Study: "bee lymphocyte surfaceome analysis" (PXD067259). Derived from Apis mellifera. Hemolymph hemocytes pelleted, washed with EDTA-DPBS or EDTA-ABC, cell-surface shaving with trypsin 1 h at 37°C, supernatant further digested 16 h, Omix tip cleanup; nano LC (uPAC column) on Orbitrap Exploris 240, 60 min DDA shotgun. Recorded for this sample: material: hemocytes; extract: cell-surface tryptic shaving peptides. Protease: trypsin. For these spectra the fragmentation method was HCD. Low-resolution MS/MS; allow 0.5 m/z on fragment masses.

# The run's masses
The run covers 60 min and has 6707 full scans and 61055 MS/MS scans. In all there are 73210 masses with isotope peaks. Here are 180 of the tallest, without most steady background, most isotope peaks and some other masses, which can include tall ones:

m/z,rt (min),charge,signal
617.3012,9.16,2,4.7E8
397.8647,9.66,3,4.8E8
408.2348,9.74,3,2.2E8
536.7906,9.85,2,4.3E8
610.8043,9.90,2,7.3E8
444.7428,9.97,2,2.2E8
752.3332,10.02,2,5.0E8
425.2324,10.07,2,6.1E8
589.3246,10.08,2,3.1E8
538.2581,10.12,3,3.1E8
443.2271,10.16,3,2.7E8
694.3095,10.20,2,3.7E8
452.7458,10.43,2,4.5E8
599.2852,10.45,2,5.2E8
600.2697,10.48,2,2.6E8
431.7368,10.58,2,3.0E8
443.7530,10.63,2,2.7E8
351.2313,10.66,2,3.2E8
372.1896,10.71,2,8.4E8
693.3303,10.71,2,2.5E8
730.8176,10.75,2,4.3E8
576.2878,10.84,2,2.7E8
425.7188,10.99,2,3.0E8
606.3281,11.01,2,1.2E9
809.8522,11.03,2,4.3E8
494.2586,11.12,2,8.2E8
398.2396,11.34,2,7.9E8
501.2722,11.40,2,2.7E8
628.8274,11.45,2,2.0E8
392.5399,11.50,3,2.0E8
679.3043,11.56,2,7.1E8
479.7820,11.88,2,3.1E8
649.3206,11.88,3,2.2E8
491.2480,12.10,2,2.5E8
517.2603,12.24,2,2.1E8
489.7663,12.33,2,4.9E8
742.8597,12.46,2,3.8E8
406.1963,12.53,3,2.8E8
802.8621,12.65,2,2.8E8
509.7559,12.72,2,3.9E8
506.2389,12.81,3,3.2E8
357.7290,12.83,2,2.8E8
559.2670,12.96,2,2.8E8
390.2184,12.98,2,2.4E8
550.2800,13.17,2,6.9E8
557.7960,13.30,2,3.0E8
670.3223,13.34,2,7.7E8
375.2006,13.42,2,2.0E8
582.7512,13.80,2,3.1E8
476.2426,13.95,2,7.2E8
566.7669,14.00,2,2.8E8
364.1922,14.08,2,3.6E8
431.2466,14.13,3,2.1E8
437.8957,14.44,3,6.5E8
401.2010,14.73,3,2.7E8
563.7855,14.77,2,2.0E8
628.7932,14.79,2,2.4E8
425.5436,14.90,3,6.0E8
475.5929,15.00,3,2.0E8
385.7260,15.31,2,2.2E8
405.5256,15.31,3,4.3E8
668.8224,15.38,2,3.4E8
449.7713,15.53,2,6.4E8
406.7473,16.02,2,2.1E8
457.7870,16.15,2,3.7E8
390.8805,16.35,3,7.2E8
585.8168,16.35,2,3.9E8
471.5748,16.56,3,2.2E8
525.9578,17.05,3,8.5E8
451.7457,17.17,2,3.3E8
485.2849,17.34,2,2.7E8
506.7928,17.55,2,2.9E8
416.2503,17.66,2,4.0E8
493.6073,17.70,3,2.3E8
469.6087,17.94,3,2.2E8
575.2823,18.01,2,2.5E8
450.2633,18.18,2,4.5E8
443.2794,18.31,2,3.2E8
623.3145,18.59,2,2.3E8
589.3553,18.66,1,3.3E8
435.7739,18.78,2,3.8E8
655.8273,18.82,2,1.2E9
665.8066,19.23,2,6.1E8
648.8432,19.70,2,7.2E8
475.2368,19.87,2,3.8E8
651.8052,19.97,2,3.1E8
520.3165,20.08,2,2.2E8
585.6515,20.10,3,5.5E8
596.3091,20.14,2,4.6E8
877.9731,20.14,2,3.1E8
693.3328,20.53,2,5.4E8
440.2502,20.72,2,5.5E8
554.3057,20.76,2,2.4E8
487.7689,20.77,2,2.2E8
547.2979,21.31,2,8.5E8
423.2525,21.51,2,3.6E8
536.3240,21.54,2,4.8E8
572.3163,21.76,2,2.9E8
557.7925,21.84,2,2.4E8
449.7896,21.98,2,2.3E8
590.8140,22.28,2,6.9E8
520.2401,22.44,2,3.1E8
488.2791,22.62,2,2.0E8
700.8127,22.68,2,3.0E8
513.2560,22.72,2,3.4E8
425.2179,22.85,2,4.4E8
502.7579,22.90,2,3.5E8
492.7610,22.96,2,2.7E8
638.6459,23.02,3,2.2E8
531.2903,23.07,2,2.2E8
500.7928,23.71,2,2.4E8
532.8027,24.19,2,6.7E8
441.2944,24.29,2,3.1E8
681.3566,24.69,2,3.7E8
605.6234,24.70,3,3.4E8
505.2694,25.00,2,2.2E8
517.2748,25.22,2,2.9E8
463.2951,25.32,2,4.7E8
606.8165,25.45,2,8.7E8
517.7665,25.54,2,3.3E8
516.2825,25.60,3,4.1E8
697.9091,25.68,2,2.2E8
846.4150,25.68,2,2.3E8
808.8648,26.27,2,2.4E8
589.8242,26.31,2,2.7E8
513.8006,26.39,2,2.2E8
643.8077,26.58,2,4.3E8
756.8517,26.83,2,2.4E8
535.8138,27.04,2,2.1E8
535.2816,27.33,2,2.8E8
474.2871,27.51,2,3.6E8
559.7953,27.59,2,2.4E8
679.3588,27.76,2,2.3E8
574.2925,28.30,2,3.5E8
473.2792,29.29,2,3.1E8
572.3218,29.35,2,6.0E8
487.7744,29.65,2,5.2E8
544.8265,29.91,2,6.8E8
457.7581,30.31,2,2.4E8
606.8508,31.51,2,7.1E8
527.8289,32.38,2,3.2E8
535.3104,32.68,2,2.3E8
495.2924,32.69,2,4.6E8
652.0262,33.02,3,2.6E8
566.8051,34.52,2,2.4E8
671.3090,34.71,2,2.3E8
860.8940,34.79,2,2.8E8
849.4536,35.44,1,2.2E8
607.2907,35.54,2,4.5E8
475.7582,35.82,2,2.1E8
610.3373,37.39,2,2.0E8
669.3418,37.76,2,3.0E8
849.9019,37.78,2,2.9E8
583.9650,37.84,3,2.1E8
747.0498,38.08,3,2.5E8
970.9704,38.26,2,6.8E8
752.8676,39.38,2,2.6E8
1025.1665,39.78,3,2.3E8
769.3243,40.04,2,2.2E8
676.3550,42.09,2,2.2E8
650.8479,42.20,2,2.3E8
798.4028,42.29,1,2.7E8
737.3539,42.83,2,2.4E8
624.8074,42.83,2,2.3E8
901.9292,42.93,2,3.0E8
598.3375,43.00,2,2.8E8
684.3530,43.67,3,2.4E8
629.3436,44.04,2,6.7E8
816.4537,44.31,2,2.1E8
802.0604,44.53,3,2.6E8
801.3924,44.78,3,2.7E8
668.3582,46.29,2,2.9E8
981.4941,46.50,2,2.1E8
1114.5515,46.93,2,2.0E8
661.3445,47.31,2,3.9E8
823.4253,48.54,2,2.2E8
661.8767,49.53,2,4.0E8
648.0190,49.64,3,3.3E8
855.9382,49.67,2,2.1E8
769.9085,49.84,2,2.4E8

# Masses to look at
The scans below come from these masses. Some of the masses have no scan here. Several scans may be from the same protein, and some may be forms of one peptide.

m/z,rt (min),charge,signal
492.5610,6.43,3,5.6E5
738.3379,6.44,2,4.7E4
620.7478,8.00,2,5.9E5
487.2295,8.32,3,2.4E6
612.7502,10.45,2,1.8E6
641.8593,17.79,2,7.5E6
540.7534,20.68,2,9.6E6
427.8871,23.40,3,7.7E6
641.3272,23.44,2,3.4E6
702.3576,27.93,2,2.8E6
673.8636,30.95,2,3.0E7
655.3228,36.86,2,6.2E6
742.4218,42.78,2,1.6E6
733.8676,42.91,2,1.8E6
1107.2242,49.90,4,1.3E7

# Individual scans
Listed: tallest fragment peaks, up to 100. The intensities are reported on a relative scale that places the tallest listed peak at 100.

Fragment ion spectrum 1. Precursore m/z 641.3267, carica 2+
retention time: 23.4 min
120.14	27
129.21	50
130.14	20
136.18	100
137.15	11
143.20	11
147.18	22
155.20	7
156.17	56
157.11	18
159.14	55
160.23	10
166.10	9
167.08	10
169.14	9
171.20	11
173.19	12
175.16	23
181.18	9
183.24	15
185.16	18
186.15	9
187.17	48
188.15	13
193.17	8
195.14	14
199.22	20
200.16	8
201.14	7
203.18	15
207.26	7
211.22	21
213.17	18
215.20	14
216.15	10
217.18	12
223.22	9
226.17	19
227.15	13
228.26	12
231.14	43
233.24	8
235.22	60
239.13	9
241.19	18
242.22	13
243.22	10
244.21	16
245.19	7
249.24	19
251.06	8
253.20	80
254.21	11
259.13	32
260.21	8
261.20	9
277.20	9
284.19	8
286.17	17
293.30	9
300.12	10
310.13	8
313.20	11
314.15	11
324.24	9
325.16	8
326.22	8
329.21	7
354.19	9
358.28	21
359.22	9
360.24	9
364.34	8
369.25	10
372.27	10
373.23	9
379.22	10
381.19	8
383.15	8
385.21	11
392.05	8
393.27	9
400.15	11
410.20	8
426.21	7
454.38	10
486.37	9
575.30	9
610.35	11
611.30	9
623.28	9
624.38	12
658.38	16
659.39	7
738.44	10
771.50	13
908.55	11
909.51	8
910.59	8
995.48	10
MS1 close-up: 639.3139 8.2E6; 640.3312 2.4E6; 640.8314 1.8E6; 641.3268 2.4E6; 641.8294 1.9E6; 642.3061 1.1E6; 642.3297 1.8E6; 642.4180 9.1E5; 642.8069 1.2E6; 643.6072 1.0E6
Candidate: EELGDKPLFPH, secure
From: Heterogeneous nuclear ribonucleoprotein U-like protein 1 (408497, A0A7M7R5A5)
Marked peaks:
m/z 156.17: y1
m/z 253.20: y2
m/z 400.15: y3
m/z 610.35: y5
m/z 738.44: y6
m/z 259.13: b2
m/z 372.27: b3
m/z 235.22: y2-H2O
m/z 383.15: y3-NH3
m/z 241.19: b2-H2O
m/z 354.19: b3-H2O
m/z 231.14: a2
m/z 120.14: imm(F)

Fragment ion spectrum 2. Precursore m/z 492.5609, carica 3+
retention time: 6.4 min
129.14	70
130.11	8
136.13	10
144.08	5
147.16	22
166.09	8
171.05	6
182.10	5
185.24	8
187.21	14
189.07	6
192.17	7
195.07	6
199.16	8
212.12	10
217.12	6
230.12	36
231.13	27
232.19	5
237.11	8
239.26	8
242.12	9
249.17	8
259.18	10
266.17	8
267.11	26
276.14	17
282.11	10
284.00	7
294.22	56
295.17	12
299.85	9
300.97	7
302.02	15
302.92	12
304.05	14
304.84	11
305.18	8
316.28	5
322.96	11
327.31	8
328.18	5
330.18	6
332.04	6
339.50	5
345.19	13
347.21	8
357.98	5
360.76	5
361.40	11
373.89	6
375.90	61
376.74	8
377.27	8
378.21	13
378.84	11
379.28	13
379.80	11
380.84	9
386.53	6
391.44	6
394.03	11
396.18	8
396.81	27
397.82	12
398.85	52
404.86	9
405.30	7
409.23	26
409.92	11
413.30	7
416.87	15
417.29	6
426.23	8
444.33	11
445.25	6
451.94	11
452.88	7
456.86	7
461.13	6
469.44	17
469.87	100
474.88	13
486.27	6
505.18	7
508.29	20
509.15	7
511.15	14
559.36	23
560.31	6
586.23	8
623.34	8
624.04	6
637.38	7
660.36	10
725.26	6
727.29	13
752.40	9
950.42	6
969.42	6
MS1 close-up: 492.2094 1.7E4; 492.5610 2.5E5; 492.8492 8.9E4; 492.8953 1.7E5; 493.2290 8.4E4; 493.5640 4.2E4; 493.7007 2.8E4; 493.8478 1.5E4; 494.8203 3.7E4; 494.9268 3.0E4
Candidate: IKHEEDTDVDM(+15.99)K, probable
From: Heterogeneous nuclear ribonucleoprotein U-like protein 1 (408497, A0A7M7R5A5)
Marked peaks:
m/z 147.16: y1
m/z 294.22: y2
m/z 409.23: y3
m/z 623.34: y5
m/z 379.28: b3
m/z 637.38: b5
m/z 752.40: b6
m/z 129.14: y1-H2O
m/z 276.14: y2-H2O
m/z 508.29: y4 or b4

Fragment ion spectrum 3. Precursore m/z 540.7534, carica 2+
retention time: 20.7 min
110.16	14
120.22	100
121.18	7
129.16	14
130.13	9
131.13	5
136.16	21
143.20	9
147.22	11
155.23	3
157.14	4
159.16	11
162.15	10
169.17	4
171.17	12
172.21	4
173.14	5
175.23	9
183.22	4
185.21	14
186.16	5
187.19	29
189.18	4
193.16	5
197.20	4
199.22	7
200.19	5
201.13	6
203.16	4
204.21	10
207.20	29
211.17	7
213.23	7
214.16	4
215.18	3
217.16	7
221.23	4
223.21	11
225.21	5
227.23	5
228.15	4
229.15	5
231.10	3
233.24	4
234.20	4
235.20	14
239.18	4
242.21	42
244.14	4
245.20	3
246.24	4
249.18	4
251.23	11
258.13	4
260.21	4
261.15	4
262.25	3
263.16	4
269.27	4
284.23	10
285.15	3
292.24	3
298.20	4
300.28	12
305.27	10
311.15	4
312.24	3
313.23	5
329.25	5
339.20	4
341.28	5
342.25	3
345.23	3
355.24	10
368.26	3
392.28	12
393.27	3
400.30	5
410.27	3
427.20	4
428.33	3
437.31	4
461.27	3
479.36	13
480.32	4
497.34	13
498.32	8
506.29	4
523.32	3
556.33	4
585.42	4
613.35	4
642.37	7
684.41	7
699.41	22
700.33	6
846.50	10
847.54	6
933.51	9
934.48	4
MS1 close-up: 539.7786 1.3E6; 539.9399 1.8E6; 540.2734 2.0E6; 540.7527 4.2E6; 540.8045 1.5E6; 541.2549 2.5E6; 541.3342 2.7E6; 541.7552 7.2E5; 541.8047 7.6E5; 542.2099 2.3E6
Candidate: FSFGYSSTGK, secure
From: Heterogeneous nuclear ribonucleoprotein U-like protein 1 (408497, A0A7M7R5A5)
Marked peaks:
m/z 147.22: y1
m/z 204.21: y2
m/z 305.27: y3
m/z 392.28: y4
m/z 479.36: y5
m/z 642.37: y6
m/z 699.41: y7
m/z 846.50: y8
m/z 933.51: y9
m/z 235.20: b2
m/z 934.48: b9
m/z 129.16: y1-H2O
m/z 187.19: y2-NH3
m/z 461.27: y5-H2O
m/z 217.16: b2-H2O
m/z 207.20: a2
m/z 136.16: imm(Y)
m/z 393.27: y4 isotope
m/z 480.32: y5 isotope
m/z 700.33: y7 isotope
m/z 847.54: y8 isotope

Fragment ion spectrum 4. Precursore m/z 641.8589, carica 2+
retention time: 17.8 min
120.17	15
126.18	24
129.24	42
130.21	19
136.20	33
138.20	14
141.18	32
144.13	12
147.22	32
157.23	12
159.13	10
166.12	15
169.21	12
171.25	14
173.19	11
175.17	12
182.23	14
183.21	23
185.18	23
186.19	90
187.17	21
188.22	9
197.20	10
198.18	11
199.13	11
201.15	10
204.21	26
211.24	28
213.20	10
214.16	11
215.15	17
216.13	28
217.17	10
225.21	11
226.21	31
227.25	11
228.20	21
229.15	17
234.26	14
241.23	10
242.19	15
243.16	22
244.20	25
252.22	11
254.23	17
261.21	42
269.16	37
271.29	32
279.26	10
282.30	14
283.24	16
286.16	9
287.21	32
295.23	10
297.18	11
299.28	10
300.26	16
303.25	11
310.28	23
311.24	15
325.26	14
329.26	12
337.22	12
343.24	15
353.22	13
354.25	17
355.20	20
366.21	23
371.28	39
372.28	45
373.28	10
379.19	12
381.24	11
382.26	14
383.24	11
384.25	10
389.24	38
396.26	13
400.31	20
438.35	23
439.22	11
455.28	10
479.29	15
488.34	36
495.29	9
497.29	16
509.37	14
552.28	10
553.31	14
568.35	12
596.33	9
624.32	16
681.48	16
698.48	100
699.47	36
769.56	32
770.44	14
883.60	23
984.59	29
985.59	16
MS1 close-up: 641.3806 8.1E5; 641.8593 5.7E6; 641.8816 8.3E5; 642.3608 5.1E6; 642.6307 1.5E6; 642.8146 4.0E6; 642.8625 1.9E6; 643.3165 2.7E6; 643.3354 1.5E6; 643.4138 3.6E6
Candidate: GGALTNAPLVQNK, secure
From: SPRY domain-containing protein 7 (409600, A0A7M7R3T0)
Marked peaks:
m/z 147.22: y1
m/z 261.21: y2
m/z 389.24: y3
m/z 488.34: y4
m/z 698.48: y6
m/z 769.56: y7
m/z 883.60: y8
m/z 984.59: y9
m/z 186.19: b3
m/z 299.28: b4
m/z 400.31: b5
m/z 129.24: y1-H2O
m/z 243.16: y2-H2O
m/z 244.20: y2-NH3
m/z 371.28: y3-H2O
m/z 681.48: y6-NH3
m/z 382.26: b5-H2O
m/z 497.29: b6-NH3
m/z 568.35: b7-NH3
m/z 372.28: a5 or y3-NH3
m/z 699.47: y6 isotope
m/z 770.44: y7 isotope
m/z 985.59: y9 isotope

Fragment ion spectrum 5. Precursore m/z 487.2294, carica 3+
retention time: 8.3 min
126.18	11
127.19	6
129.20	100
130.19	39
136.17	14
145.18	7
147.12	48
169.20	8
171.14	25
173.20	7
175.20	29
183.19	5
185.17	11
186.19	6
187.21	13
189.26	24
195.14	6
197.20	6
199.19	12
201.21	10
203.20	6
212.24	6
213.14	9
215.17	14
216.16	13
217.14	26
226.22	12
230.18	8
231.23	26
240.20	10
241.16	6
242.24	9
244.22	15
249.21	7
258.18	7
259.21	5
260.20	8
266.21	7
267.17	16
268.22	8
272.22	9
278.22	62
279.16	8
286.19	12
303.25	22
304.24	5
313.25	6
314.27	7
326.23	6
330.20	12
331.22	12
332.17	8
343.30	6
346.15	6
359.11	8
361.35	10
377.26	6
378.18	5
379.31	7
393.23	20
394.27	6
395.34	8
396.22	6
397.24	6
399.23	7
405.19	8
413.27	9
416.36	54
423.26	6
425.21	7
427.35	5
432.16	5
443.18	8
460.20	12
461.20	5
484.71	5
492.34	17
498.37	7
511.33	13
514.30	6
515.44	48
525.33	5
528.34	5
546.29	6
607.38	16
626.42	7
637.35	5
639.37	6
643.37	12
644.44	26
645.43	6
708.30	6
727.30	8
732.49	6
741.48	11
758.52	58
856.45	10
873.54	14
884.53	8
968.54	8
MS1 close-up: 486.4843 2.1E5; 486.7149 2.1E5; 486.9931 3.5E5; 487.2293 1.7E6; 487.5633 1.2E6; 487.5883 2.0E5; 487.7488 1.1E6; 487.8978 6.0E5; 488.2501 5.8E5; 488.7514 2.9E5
Compared with scan 2, the neutral mass is about 15.99 Da lighter. Recurring here: that scan's b3, b5 and y1. Moved by the same mass: that scan's y2 to 278.22, y3 to 393.23, y5 to 607.38.
Candidate: IKHEEDTDVDMK, secure
From: Heterogeneous nuclear ribonucleoprotein U-like protein 1 (408497, A0A7M7R5A5)
Marked peaks:
m/z 147.12: y1
m/z 278.22: y2
m/z 393.23: y3
m/z 492.34: y4
m/z 607.38: y5
m/z 708.30: y6
m/z 242.24: b2
m/z 379.31: b3
m/z 637.35: b5
m/z 427.35: b7++
m/z 968.54: b8
m/z 129.20: y1-H2O
m/z 260.20: y2-H2O
m/z 394.27: y3 isotope

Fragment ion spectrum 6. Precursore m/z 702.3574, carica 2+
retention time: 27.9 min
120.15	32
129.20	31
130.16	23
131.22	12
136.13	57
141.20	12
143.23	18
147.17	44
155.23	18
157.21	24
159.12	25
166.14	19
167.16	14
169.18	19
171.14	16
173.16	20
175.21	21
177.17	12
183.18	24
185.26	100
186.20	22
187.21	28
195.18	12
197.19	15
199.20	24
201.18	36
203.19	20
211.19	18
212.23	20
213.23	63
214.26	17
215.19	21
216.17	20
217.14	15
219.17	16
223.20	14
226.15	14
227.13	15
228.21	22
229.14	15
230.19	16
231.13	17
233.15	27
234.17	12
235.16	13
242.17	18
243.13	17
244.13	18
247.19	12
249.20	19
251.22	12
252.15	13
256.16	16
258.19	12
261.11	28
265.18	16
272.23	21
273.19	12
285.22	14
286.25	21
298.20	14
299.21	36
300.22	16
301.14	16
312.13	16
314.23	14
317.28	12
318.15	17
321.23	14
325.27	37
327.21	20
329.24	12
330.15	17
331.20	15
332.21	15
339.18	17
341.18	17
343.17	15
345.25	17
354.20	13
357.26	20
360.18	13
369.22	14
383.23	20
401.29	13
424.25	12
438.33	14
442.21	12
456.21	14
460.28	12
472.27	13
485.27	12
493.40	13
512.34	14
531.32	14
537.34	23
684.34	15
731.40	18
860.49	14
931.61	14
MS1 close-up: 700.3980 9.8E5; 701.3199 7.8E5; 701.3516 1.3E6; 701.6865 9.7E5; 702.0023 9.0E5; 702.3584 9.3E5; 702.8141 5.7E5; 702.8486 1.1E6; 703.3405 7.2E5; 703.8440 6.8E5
Candidate: LVMEAEAEAEAIK, probable
From: Flotillin-1 isoform X5 (551337, A0A7M7IGE5)
Marked peaks:
m/z 147.17: y1
m/z 460.28: y4
m/z 531.32: y5
m/z 731.40: y7
m/z 860.49: y8
m/z 931.61: y9
m/z 213.23: b2
m/z 129.20: y1-H2O
m/z 242.17: y2-H2O
m/z 195.18: b2-H2O
m/z 185.26: a2

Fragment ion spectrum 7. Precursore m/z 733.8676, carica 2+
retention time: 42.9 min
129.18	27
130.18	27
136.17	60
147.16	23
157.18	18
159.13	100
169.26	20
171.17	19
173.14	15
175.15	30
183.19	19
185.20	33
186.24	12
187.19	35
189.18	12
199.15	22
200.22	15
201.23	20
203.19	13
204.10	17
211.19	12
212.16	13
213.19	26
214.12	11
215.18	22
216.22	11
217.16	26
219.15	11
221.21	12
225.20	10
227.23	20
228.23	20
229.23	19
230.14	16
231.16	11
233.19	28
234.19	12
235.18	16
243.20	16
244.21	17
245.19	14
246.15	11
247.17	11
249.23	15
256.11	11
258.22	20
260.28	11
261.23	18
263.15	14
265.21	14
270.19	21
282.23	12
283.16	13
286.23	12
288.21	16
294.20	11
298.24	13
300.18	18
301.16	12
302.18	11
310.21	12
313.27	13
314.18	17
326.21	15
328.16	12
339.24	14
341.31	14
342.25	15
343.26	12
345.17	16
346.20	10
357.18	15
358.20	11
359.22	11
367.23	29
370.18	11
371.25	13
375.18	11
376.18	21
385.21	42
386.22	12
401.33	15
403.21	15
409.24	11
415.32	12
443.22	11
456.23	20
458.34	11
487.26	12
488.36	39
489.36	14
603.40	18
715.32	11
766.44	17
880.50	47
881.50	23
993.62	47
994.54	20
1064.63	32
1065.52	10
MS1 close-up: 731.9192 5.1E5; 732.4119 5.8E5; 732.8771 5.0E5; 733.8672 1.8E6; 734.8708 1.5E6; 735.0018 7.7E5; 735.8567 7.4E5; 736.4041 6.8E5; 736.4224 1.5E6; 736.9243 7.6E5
Candidate: ESWALNYDSIIR, secure
From: SPRY domain-containing protein 7 (409600, A0A7M7R3T0)
Marked peaks:
m/z 175.15: y1
m/z 288.21: y2
m/z 401.33: y3
m/z 488.36: y4
m/z 603.40: y5
m/z 766.44: y6
m/z 880.50: y7
m/z 993.62: y8
m/z 1064.63: y9
m/z 217.16: b2
m/z 403.21: b3
m/z 157.18: y1-H2O
m/z 270.19: y2-H2O
m/z 199.15: b2-H2O
m/z 385.21: b3-H2O
m/z 456.23: b4-H2O
m/z 189.18: a2
m/z 375.18: a3
m/z 136.17: imm(Y)
m/z 159.13: imm(W)
m/z 386.22: b3-H2O isotope
m/z 489.36: y4 isotope
m/z 881.50: y7 isotope
m/z 994.54: y8 isotope
m/z 1065.52: y9 isotope

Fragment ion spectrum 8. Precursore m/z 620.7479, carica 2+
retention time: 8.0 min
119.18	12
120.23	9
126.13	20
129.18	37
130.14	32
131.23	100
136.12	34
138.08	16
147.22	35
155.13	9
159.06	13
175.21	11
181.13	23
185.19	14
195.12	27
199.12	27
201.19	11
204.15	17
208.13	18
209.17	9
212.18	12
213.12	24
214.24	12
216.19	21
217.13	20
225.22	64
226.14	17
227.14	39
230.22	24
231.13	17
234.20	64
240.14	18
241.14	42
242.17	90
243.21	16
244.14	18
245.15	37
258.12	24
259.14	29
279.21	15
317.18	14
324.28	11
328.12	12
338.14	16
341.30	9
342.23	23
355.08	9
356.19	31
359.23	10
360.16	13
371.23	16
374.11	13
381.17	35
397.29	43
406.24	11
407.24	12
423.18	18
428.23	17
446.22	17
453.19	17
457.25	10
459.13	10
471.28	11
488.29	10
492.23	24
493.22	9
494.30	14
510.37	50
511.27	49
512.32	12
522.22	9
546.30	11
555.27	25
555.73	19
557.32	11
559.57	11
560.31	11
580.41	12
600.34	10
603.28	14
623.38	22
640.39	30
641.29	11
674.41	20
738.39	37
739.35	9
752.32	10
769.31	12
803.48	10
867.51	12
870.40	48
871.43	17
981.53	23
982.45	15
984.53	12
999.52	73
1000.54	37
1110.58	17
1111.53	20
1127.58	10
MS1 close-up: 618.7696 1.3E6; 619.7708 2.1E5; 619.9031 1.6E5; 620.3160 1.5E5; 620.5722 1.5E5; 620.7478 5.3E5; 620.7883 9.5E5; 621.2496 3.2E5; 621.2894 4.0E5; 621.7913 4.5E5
Candidate: EDEEDIEM(+15.99)SK, secure
From: Heterogeneous nuclear ribonucleoprotein U-like protein 1 (408497, A0A7M7R5A5)
Marked peaks:
m/z 147.22: y1
m/z 234.20: y2
m/z 381.17: y3
m/z 510.37: y4
m/z 623.38: y5
m/z 738.39: y6
m/z 867.51: y7
m/z 1111.53: y9
m/z 245.15: b2
m/z 374.11: b3
m/z 129.18: y1-H2O
m/z 216.19: y2-H2O
m/z 492.23: y4-H2O
m/z 227.14: b2-H2O
m/z 356.19: b3-H2O
m/z 739.35: y6 isotope

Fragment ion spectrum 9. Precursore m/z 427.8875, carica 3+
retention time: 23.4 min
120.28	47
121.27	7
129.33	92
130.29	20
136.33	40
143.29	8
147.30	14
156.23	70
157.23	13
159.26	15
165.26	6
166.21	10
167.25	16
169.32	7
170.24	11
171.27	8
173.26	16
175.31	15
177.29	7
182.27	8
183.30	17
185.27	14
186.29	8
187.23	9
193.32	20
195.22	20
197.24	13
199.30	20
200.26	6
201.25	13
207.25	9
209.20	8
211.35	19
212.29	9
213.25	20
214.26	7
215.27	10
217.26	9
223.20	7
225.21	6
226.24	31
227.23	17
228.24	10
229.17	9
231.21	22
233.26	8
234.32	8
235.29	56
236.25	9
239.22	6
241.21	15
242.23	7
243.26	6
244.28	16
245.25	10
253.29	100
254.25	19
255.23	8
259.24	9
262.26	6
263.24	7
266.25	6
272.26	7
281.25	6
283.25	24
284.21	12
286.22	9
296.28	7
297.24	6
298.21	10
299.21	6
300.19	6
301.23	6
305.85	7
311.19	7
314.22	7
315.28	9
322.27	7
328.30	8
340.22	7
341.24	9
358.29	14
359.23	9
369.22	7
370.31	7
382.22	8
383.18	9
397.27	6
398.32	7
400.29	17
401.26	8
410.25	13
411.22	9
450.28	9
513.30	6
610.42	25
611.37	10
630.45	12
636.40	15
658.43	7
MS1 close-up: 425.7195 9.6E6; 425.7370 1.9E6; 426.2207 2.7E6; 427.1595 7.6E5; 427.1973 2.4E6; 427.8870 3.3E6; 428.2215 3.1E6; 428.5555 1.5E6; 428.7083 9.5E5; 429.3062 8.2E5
The same neutral mass as scan 1, in a different charge state and at about the same time. Recurring here: that scan's b2, y1, y2, y3 and y5.
Candidate: EELGDKPLFPH, secure
From: Heterogeneous nuclear ribonucleoprotein U-like protein 1 (408497, A0A7M7R5A5)
Marked peaks:
m/z 156.23: y1
m/z 253.29: y2
m/z 400.29: y3
m/z 513.30: y4
m/z 610.42: y5
m/z 259.24: b2
m/z 235.29: y2-H2O
m/z 231.21: a2
m/z 120.28: imm(F)
m/z 611.37: y5 isotope

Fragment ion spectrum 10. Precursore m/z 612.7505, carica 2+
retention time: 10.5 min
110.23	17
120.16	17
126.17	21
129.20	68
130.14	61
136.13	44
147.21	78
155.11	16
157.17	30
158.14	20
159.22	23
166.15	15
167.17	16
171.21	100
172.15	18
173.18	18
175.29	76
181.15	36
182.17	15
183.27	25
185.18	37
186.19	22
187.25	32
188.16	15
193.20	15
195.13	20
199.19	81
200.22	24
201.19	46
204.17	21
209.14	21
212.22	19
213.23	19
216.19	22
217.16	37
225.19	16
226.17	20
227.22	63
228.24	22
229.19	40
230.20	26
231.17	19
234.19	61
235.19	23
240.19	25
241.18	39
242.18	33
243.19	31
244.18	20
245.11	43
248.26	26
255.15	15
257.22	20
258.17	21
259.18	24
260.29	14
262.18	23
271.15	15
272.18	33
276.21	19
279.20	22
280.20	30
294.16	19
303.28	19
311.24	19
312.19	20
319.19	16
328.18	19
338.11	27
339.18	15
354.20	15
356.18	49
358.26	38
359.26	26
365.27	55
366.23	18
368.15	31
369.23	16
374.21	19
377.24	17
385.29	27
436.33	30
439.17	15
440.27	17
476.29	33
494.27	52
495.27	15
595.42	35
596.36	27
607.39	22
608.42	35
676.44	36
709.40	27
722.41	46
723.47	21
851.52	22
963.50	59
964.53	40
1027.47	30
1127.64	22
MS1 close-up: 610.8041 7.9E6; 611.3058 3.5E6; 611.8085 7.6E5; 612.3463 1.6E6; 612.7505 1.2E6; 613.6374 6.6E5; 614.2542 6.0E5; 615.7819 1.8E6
Relative to scan 8, this peptide measures about 15.99 Da lighter. The peaks in common include that scan's b2, b3, y1 and y2. Moved by the same mass: that scan's y3 to 365.27, y4 to 494.27, y5 to 607.39, y6 to 722.41, y7 to 851.52.
Candidate: EDEEDIEMSK, secure
From: Heterogeneous nuclear ribonucleoprotein U-like protein 1 (408497, A0A7M7R5A5)
Marked peaks:
m/z 147.21: y1
m/z 234.19: y2
m/z 365.27: y3
m/z 494.27: y4
m/z 607.39: y5
m/z 722.41: y6
m/z 851.52: y7
m/z 245.11: b2
m/z 374.21: b3
m/z 129.20: y1-H2O
m/z 216.19: y2-H2O
m/z 356.18: b3-H2O
m/z 217.16: a2
m/z 366.23: y3 isotope
m/z 495.27: y4 isotope
m/z 723.47: y6 isotope

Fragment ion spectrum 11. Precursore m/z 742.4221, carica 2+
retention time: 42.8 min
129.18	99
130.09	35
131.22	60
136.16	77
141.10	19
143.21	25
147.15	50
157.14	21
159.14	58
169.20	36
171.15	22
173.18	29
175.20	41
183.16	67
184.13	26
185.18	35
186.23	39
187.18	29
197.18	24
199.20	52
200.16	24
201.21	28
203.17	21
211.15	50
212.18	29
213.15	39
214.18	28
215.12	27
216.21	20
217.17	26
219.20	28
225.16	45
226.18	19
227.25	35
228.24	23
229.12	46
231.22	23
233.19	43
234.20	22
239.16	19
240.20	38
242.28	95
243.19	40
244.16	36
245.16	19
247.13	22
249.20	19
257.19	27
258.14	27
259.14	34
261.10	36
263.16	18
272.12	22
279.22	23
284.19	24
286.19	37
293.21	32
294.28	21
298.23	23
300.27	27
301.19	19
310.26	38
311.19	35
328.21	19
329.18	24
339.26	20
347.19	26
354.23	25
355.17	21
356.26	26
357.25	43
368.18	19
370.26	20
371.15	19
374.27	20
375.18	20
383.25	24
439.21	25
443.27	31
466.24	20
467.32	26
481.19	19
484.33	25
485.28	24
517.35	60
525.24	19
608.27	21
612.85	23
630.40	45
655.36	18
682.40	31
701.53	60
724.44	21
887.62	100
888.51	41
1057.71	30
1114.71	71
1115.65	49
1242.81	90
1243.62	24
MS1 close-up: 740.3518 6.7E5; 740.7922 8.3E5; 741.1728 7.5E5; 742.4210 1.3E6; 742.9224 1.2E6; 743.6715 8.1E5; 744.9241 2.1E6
Candidate: IQQGGIWAIGLATR, secure
From: SPRY domain-containing protein 7 (409600, A0A7M7R3T0)
Marked peaks:
m/z 175.20: y1
m/z 347.19: y3
m/z 517.35: y5
m/z 630.40: y6
m/z 701.53: y7
m/z 887.62: y8
m/z 1057.71: y10
m/z 1114.71: y11
m/z 1242.81: y12
m/z 242.28: b2
m/z 370.26: b3
m/z 484.33: b5
m/z 157.14: y1-H2O
m/z 225.16: b2-NH3
m/z 466.24: b5-H2O
m/z 467.32: b5-NH3
m/z 159.14: imm(W)
m/z 888.51: y8 isotope
m/z 1115.65: y11 isotope
m/z 1243.62: y12 isotope

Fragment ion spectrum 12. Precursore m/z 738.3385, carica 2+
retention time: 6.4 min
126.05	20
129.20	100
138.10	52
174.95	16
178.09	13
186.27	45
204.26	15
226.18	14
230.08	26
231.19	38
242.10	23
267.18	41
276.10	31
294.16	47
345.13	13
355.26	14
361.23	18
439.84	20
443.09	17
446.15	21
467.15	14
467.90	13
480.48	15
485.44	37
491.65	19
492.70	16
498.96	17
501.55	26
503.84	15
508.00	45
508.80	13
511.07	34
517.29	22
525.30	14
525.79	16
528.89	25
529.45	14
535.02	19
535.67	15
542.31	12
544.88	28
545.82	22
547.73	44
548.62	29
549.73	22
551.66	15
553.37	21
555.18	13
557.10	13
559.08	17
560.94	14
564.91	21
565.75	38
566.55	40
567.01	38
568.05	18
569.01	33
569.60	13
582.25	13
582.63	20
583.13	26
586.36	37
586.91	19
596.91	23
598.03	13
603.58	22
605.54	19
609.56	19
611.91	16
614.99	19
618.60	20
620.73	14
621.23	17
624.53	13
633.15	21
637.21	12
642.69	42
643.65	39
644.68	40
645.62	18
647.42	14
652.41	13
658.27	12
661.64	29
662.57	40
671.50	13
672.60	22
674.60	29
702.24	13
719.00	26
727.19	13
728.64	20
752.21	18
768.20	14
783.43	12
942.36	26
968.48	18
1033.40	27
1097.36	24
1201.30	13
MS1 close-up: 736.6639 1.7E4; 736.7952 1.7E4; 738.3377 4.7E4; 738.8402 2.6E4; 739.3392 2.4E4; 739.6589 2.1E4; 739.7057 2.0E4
The same neutral mass as scan 2, at another charge and at about the same time. Recurring here: scan 2's b5, b6 and y2.
Candidate: IKHEEDTDVDM(+15.99)K, probable
From: Heterogeneous nuclear ribonucleoprotein U-like protein 1 (408497, A0A7M7R5A5)
Marked peaks:
m/z 294.16: y2
m/z 1097.36: y9
m/z 242.10: b2
m/z 637.21: b5
m/z 752.21: b6
m/z 276.10: y2-H2O
m/z 508.00: y4 or b4

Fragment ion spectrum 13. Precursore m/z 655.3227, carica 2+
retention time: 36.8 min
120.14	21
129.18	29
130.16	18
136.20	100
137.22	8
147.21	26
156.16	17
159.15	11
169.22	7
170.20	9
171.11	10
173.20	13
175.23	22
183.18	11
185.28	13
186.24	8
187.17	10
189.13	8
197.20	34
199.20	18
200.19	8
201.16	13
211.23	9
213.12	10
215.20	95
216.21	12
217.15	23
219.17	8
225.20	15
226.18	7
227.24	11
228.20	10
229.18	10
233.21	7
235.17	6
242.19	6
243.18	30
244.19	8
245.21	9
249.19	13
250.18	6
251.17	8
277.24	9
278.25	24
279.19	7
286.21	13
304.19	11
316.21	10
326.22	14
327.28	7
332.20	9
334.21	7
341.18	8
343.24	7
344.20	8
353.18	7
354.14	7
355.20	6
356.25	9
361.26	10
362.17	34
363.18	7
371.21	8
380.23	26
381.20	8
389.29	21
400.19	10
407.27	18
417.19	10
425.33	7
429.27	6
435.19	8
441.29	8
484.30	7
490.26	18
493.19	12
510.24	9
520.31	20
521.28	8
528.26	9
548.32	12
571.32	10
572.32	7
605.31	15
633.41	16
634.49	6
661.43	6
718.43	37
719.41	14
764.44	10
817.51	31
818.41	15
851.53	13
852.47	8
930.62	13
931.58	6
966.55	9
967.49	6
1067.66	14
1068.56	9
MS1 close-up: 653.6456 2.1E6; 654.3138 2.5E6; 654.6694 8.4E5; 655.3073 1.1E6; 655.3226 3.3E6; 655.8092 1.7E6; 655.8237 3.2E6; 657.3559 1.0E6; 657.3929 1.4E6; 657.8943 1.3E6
Candidate: EITDSMLLEMK, secure
From: Heterogeneous nuclear ribonucleoprotein U-like protein 1 (408497, A0A7M7R5A5)
Marked peaks:
m/z 147.21: y1
m/z 278.25: y2
m/z 407.27: y3
m/z 520.31: y4
m/z 633.41: y5
m/z 764.44: y6
m/z 851.53: y7
m/z 966.55: y8
m/z 1067.66: y9
m/z 243.18: b2
m/z 344.20: b3
m/z 129.18: y1-H2O
m/z 389.29: y3-H2O
m/z 225.20: b2-H2O
m/z 326.22: b3-H2O
m/z 441.29: b4-H2O
m/z 528.26: b5-H2O
m/z 215.20: a2
m/z 316.21: a3
m/z 521.28: y4 isotope
m/z 634.49: y5 isotope
m/z 852.47: y7 isotope
m/z 967.49: y8 isotope
m/z 1068.56: y9 isotope

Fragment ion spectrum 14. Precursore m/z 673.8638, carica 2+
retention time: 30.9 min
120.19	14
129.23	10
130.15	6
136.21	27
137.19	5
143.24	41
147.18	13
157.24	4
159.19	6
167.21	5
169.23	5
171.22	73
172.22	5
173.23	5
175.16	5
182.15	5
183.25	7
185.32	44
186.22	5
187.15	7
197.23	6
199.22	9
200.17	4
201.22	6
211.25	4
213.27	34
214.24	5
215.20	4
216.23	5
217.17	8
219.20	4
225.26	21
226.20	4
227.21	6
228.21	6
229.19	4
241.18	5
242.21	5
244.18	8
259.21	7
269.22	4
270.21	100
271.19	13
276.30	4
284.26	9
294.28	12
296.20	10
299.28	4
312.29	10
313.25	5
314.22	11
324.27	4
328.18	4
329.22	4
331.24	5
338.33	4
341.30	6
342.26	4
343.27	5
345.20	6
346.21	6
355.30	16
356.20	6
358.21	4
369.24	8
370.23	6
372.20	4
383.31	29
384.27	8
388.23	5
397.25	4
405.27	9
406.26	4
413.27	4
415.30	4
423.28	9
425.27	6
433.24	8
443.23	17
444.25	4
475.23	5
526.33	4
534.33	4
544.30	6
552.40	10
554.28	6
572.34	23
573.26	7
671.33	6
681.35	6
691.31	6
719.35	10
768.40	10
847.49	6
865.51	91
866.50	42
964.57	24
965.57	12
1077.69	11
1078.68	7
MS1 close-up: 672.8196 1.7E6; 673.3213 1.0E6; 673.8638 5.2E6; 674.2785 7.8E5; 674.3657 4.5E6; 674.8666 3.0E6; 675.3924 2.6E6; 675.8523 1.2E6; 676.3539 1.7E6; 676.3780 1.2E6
Candidate: AVVIVPSEEEFK, secure
From: Heterogeneous nuclear ribonucleoprotein U-like protein 1 (408497, A0A7M7R5A5)
Marked peaks:
m/z 147.18: y1
m/z 294.28: y2
m/z 423.28: y3
m/z 552.40: y4
m/z 681.35: y5
m/z 768.40: y6
m/z 865.51: y7
m/z 433.24: y7++
m/z 964.57: y8
m/z 1077.69: y9
m/z 171.22: b2
m/z 270.21: b3
m/z 383.31: b4
m/z 129.23: y1-H2O
m/z 276.30: y2-H2O
m/z 405.27: y3-H2O
m/z 534.33: y4-H2O
m/z 847.49: y7-H2O
m/z 143.24: a2
m/z 355.30: a4
m/z 120.19: imm(F)
m/z 384.27: b4 isotope
m/z 866.50: y7 isotope
m/z 965.57: y8 isotope
m/z 1078.68: y9 isotope

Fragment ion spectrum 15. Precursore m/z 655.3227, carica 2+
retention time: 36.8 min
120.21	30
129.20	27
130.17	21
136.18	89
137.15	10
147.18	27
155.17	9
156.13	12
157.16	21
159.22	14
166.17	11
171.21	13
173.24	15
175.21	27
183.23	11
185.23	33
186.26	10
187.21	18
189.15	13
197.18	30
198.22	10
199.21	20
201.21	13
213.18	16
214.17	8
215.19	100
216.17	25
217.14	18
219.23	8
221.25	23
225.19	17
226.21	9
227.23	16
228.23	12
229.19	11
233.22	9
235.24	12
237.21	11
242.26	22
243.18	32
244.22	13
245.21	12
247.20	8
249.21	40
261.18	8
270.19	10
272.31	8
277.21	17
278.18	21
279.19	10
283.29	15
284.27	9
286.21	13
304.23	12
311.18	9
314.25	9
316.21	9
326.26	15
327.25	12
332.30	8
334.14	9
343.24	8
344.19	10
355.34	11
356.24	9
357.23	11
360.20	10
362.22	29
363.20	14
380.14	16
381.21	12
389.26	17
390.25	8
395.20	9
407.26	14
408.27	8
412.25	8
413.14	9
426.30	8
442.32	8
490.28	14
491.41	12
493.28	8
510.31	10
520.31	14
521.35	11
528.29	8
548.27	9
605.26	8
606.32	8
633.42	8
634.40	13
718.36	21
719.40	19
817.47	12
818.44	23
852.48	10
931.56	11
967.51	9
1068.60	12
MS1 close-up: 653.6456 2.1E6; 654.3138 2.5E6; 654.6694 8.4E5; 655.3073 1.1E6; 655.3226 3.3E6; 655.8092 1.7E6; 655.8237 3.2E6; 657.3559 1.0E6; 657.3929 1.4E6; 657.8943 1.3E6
Same precursor as scan 13 and at about the same time. The peaks in common include that scan's b2, b3, y1, y2, y3, y4 and y5.
Candidate: EITDSMLLEMK, secure
From: Heterogeneous nuclear ribonucleoprotein U-like protein 1 (408497, A0A7M7R5A5)
Marked peaks:
m/z 147.18: y1
m/z 278.18: y2
m/z 407.26: y3
m/z 520.31: y4
m/z 633.42: y5
m/z 426.30: y7++
m/z 243.18: b2
m/z 344.19: b3
m/z 225.19: b2-H2O
m/z 326.26: b3-H2O
m/z 528.29: b5-H2O
m/z 215.19: a2
m/z 316.21: a3

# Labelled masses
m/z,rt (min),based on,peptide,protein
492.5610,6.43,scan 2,IKHEEDTDVDM(+15.99)K,Heterogeneous nuclear ribonucleoprotein U-like protein 1 (A0A7M7R5A5)
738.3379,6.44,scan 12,IKHEEDTDVDM(+15.99)K,Heterogeneous nuclear ribonucleoprotein U-like protein 1 (A0A7M7R5A5)
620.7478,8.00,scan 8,EDEEDIEM(+15.99)SK,Heterogeneous nuclear ribonucleoprotein U-like protein 1 (A0A7M7R5A5)
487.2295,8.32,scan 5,IKHEEDTDVDMK,Heterogeneous nuclear ribonucleoprotein U-like protein 1 (A0A7M7R5A5)
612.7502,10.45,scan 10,EDEEDIEMSK,Heterogeneous nuclear ribonucleoprotein U-like protein 1 (A0A7M7R5A5)
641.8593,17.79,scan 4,GGALTNAPLVQNK,SPRY domain-containing protein 7 (A0A7M7R3T0)
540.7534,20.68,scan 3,FSFGYSSTGK,Heterogeneous nuclear ribonucleoprotein U-like protein 1 (A0A7M7R5A5)
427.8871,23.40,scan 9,EELGDKPLFPH,Heterogeneous nuclear ribonucleoprotein U-like protein 1 (A0A7M7R5A5)
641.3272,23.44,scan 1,EELGDKPLFPH,Heterogeneous nuclear ribonucleoprotein U-like protein 1 (A0A7M7R5A5)
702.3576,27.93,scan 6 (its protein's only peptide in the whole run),LVMEAEAEAEAIK,Flotillin-1 isoform X5 (A0A7M7IGE5) (rests on one peptide)
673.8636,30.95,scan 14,AVVIVPSEEEFK,Heterogeneous nuclear ribonucleoprotein U-like protein 1 (A0A7M7R5A5)
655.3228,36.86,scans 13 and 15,EITDSMLLEMK,Heterogeneous nuclear ribonucleoprotein U-like protein 1 (A0A7M7R5A5)
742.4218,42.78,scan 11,IQQGGIWAIGLATR,SPRY domain-containing protein 7 (A0A7M7R3T0)
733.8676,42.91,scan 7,ESWALNYDSIIR,SPRY domain-containing protein 7 (A0A7M7R3T0)
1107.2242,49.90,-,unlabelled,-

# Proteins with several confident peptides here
- Scans 1, 2, 3, 5, 8, 9, 10, 12, 13, 14 and 15: 6 peptides of Heterogeneous nuclear ribonucleoprotein U-like protein 1 (408497, A0A7M7R5A5). These scans cover residues 414-435, 566-575, 626-636, 793-804 and 817-827 of its 1088 residues.
- Scans 4, 7 and 11: 3 peptides of SPRY domain-containing protein 7 (409600, A0A7M7R3T0). These scans cover residues 52-64, 71-84 and 98-109 of its 194 residues.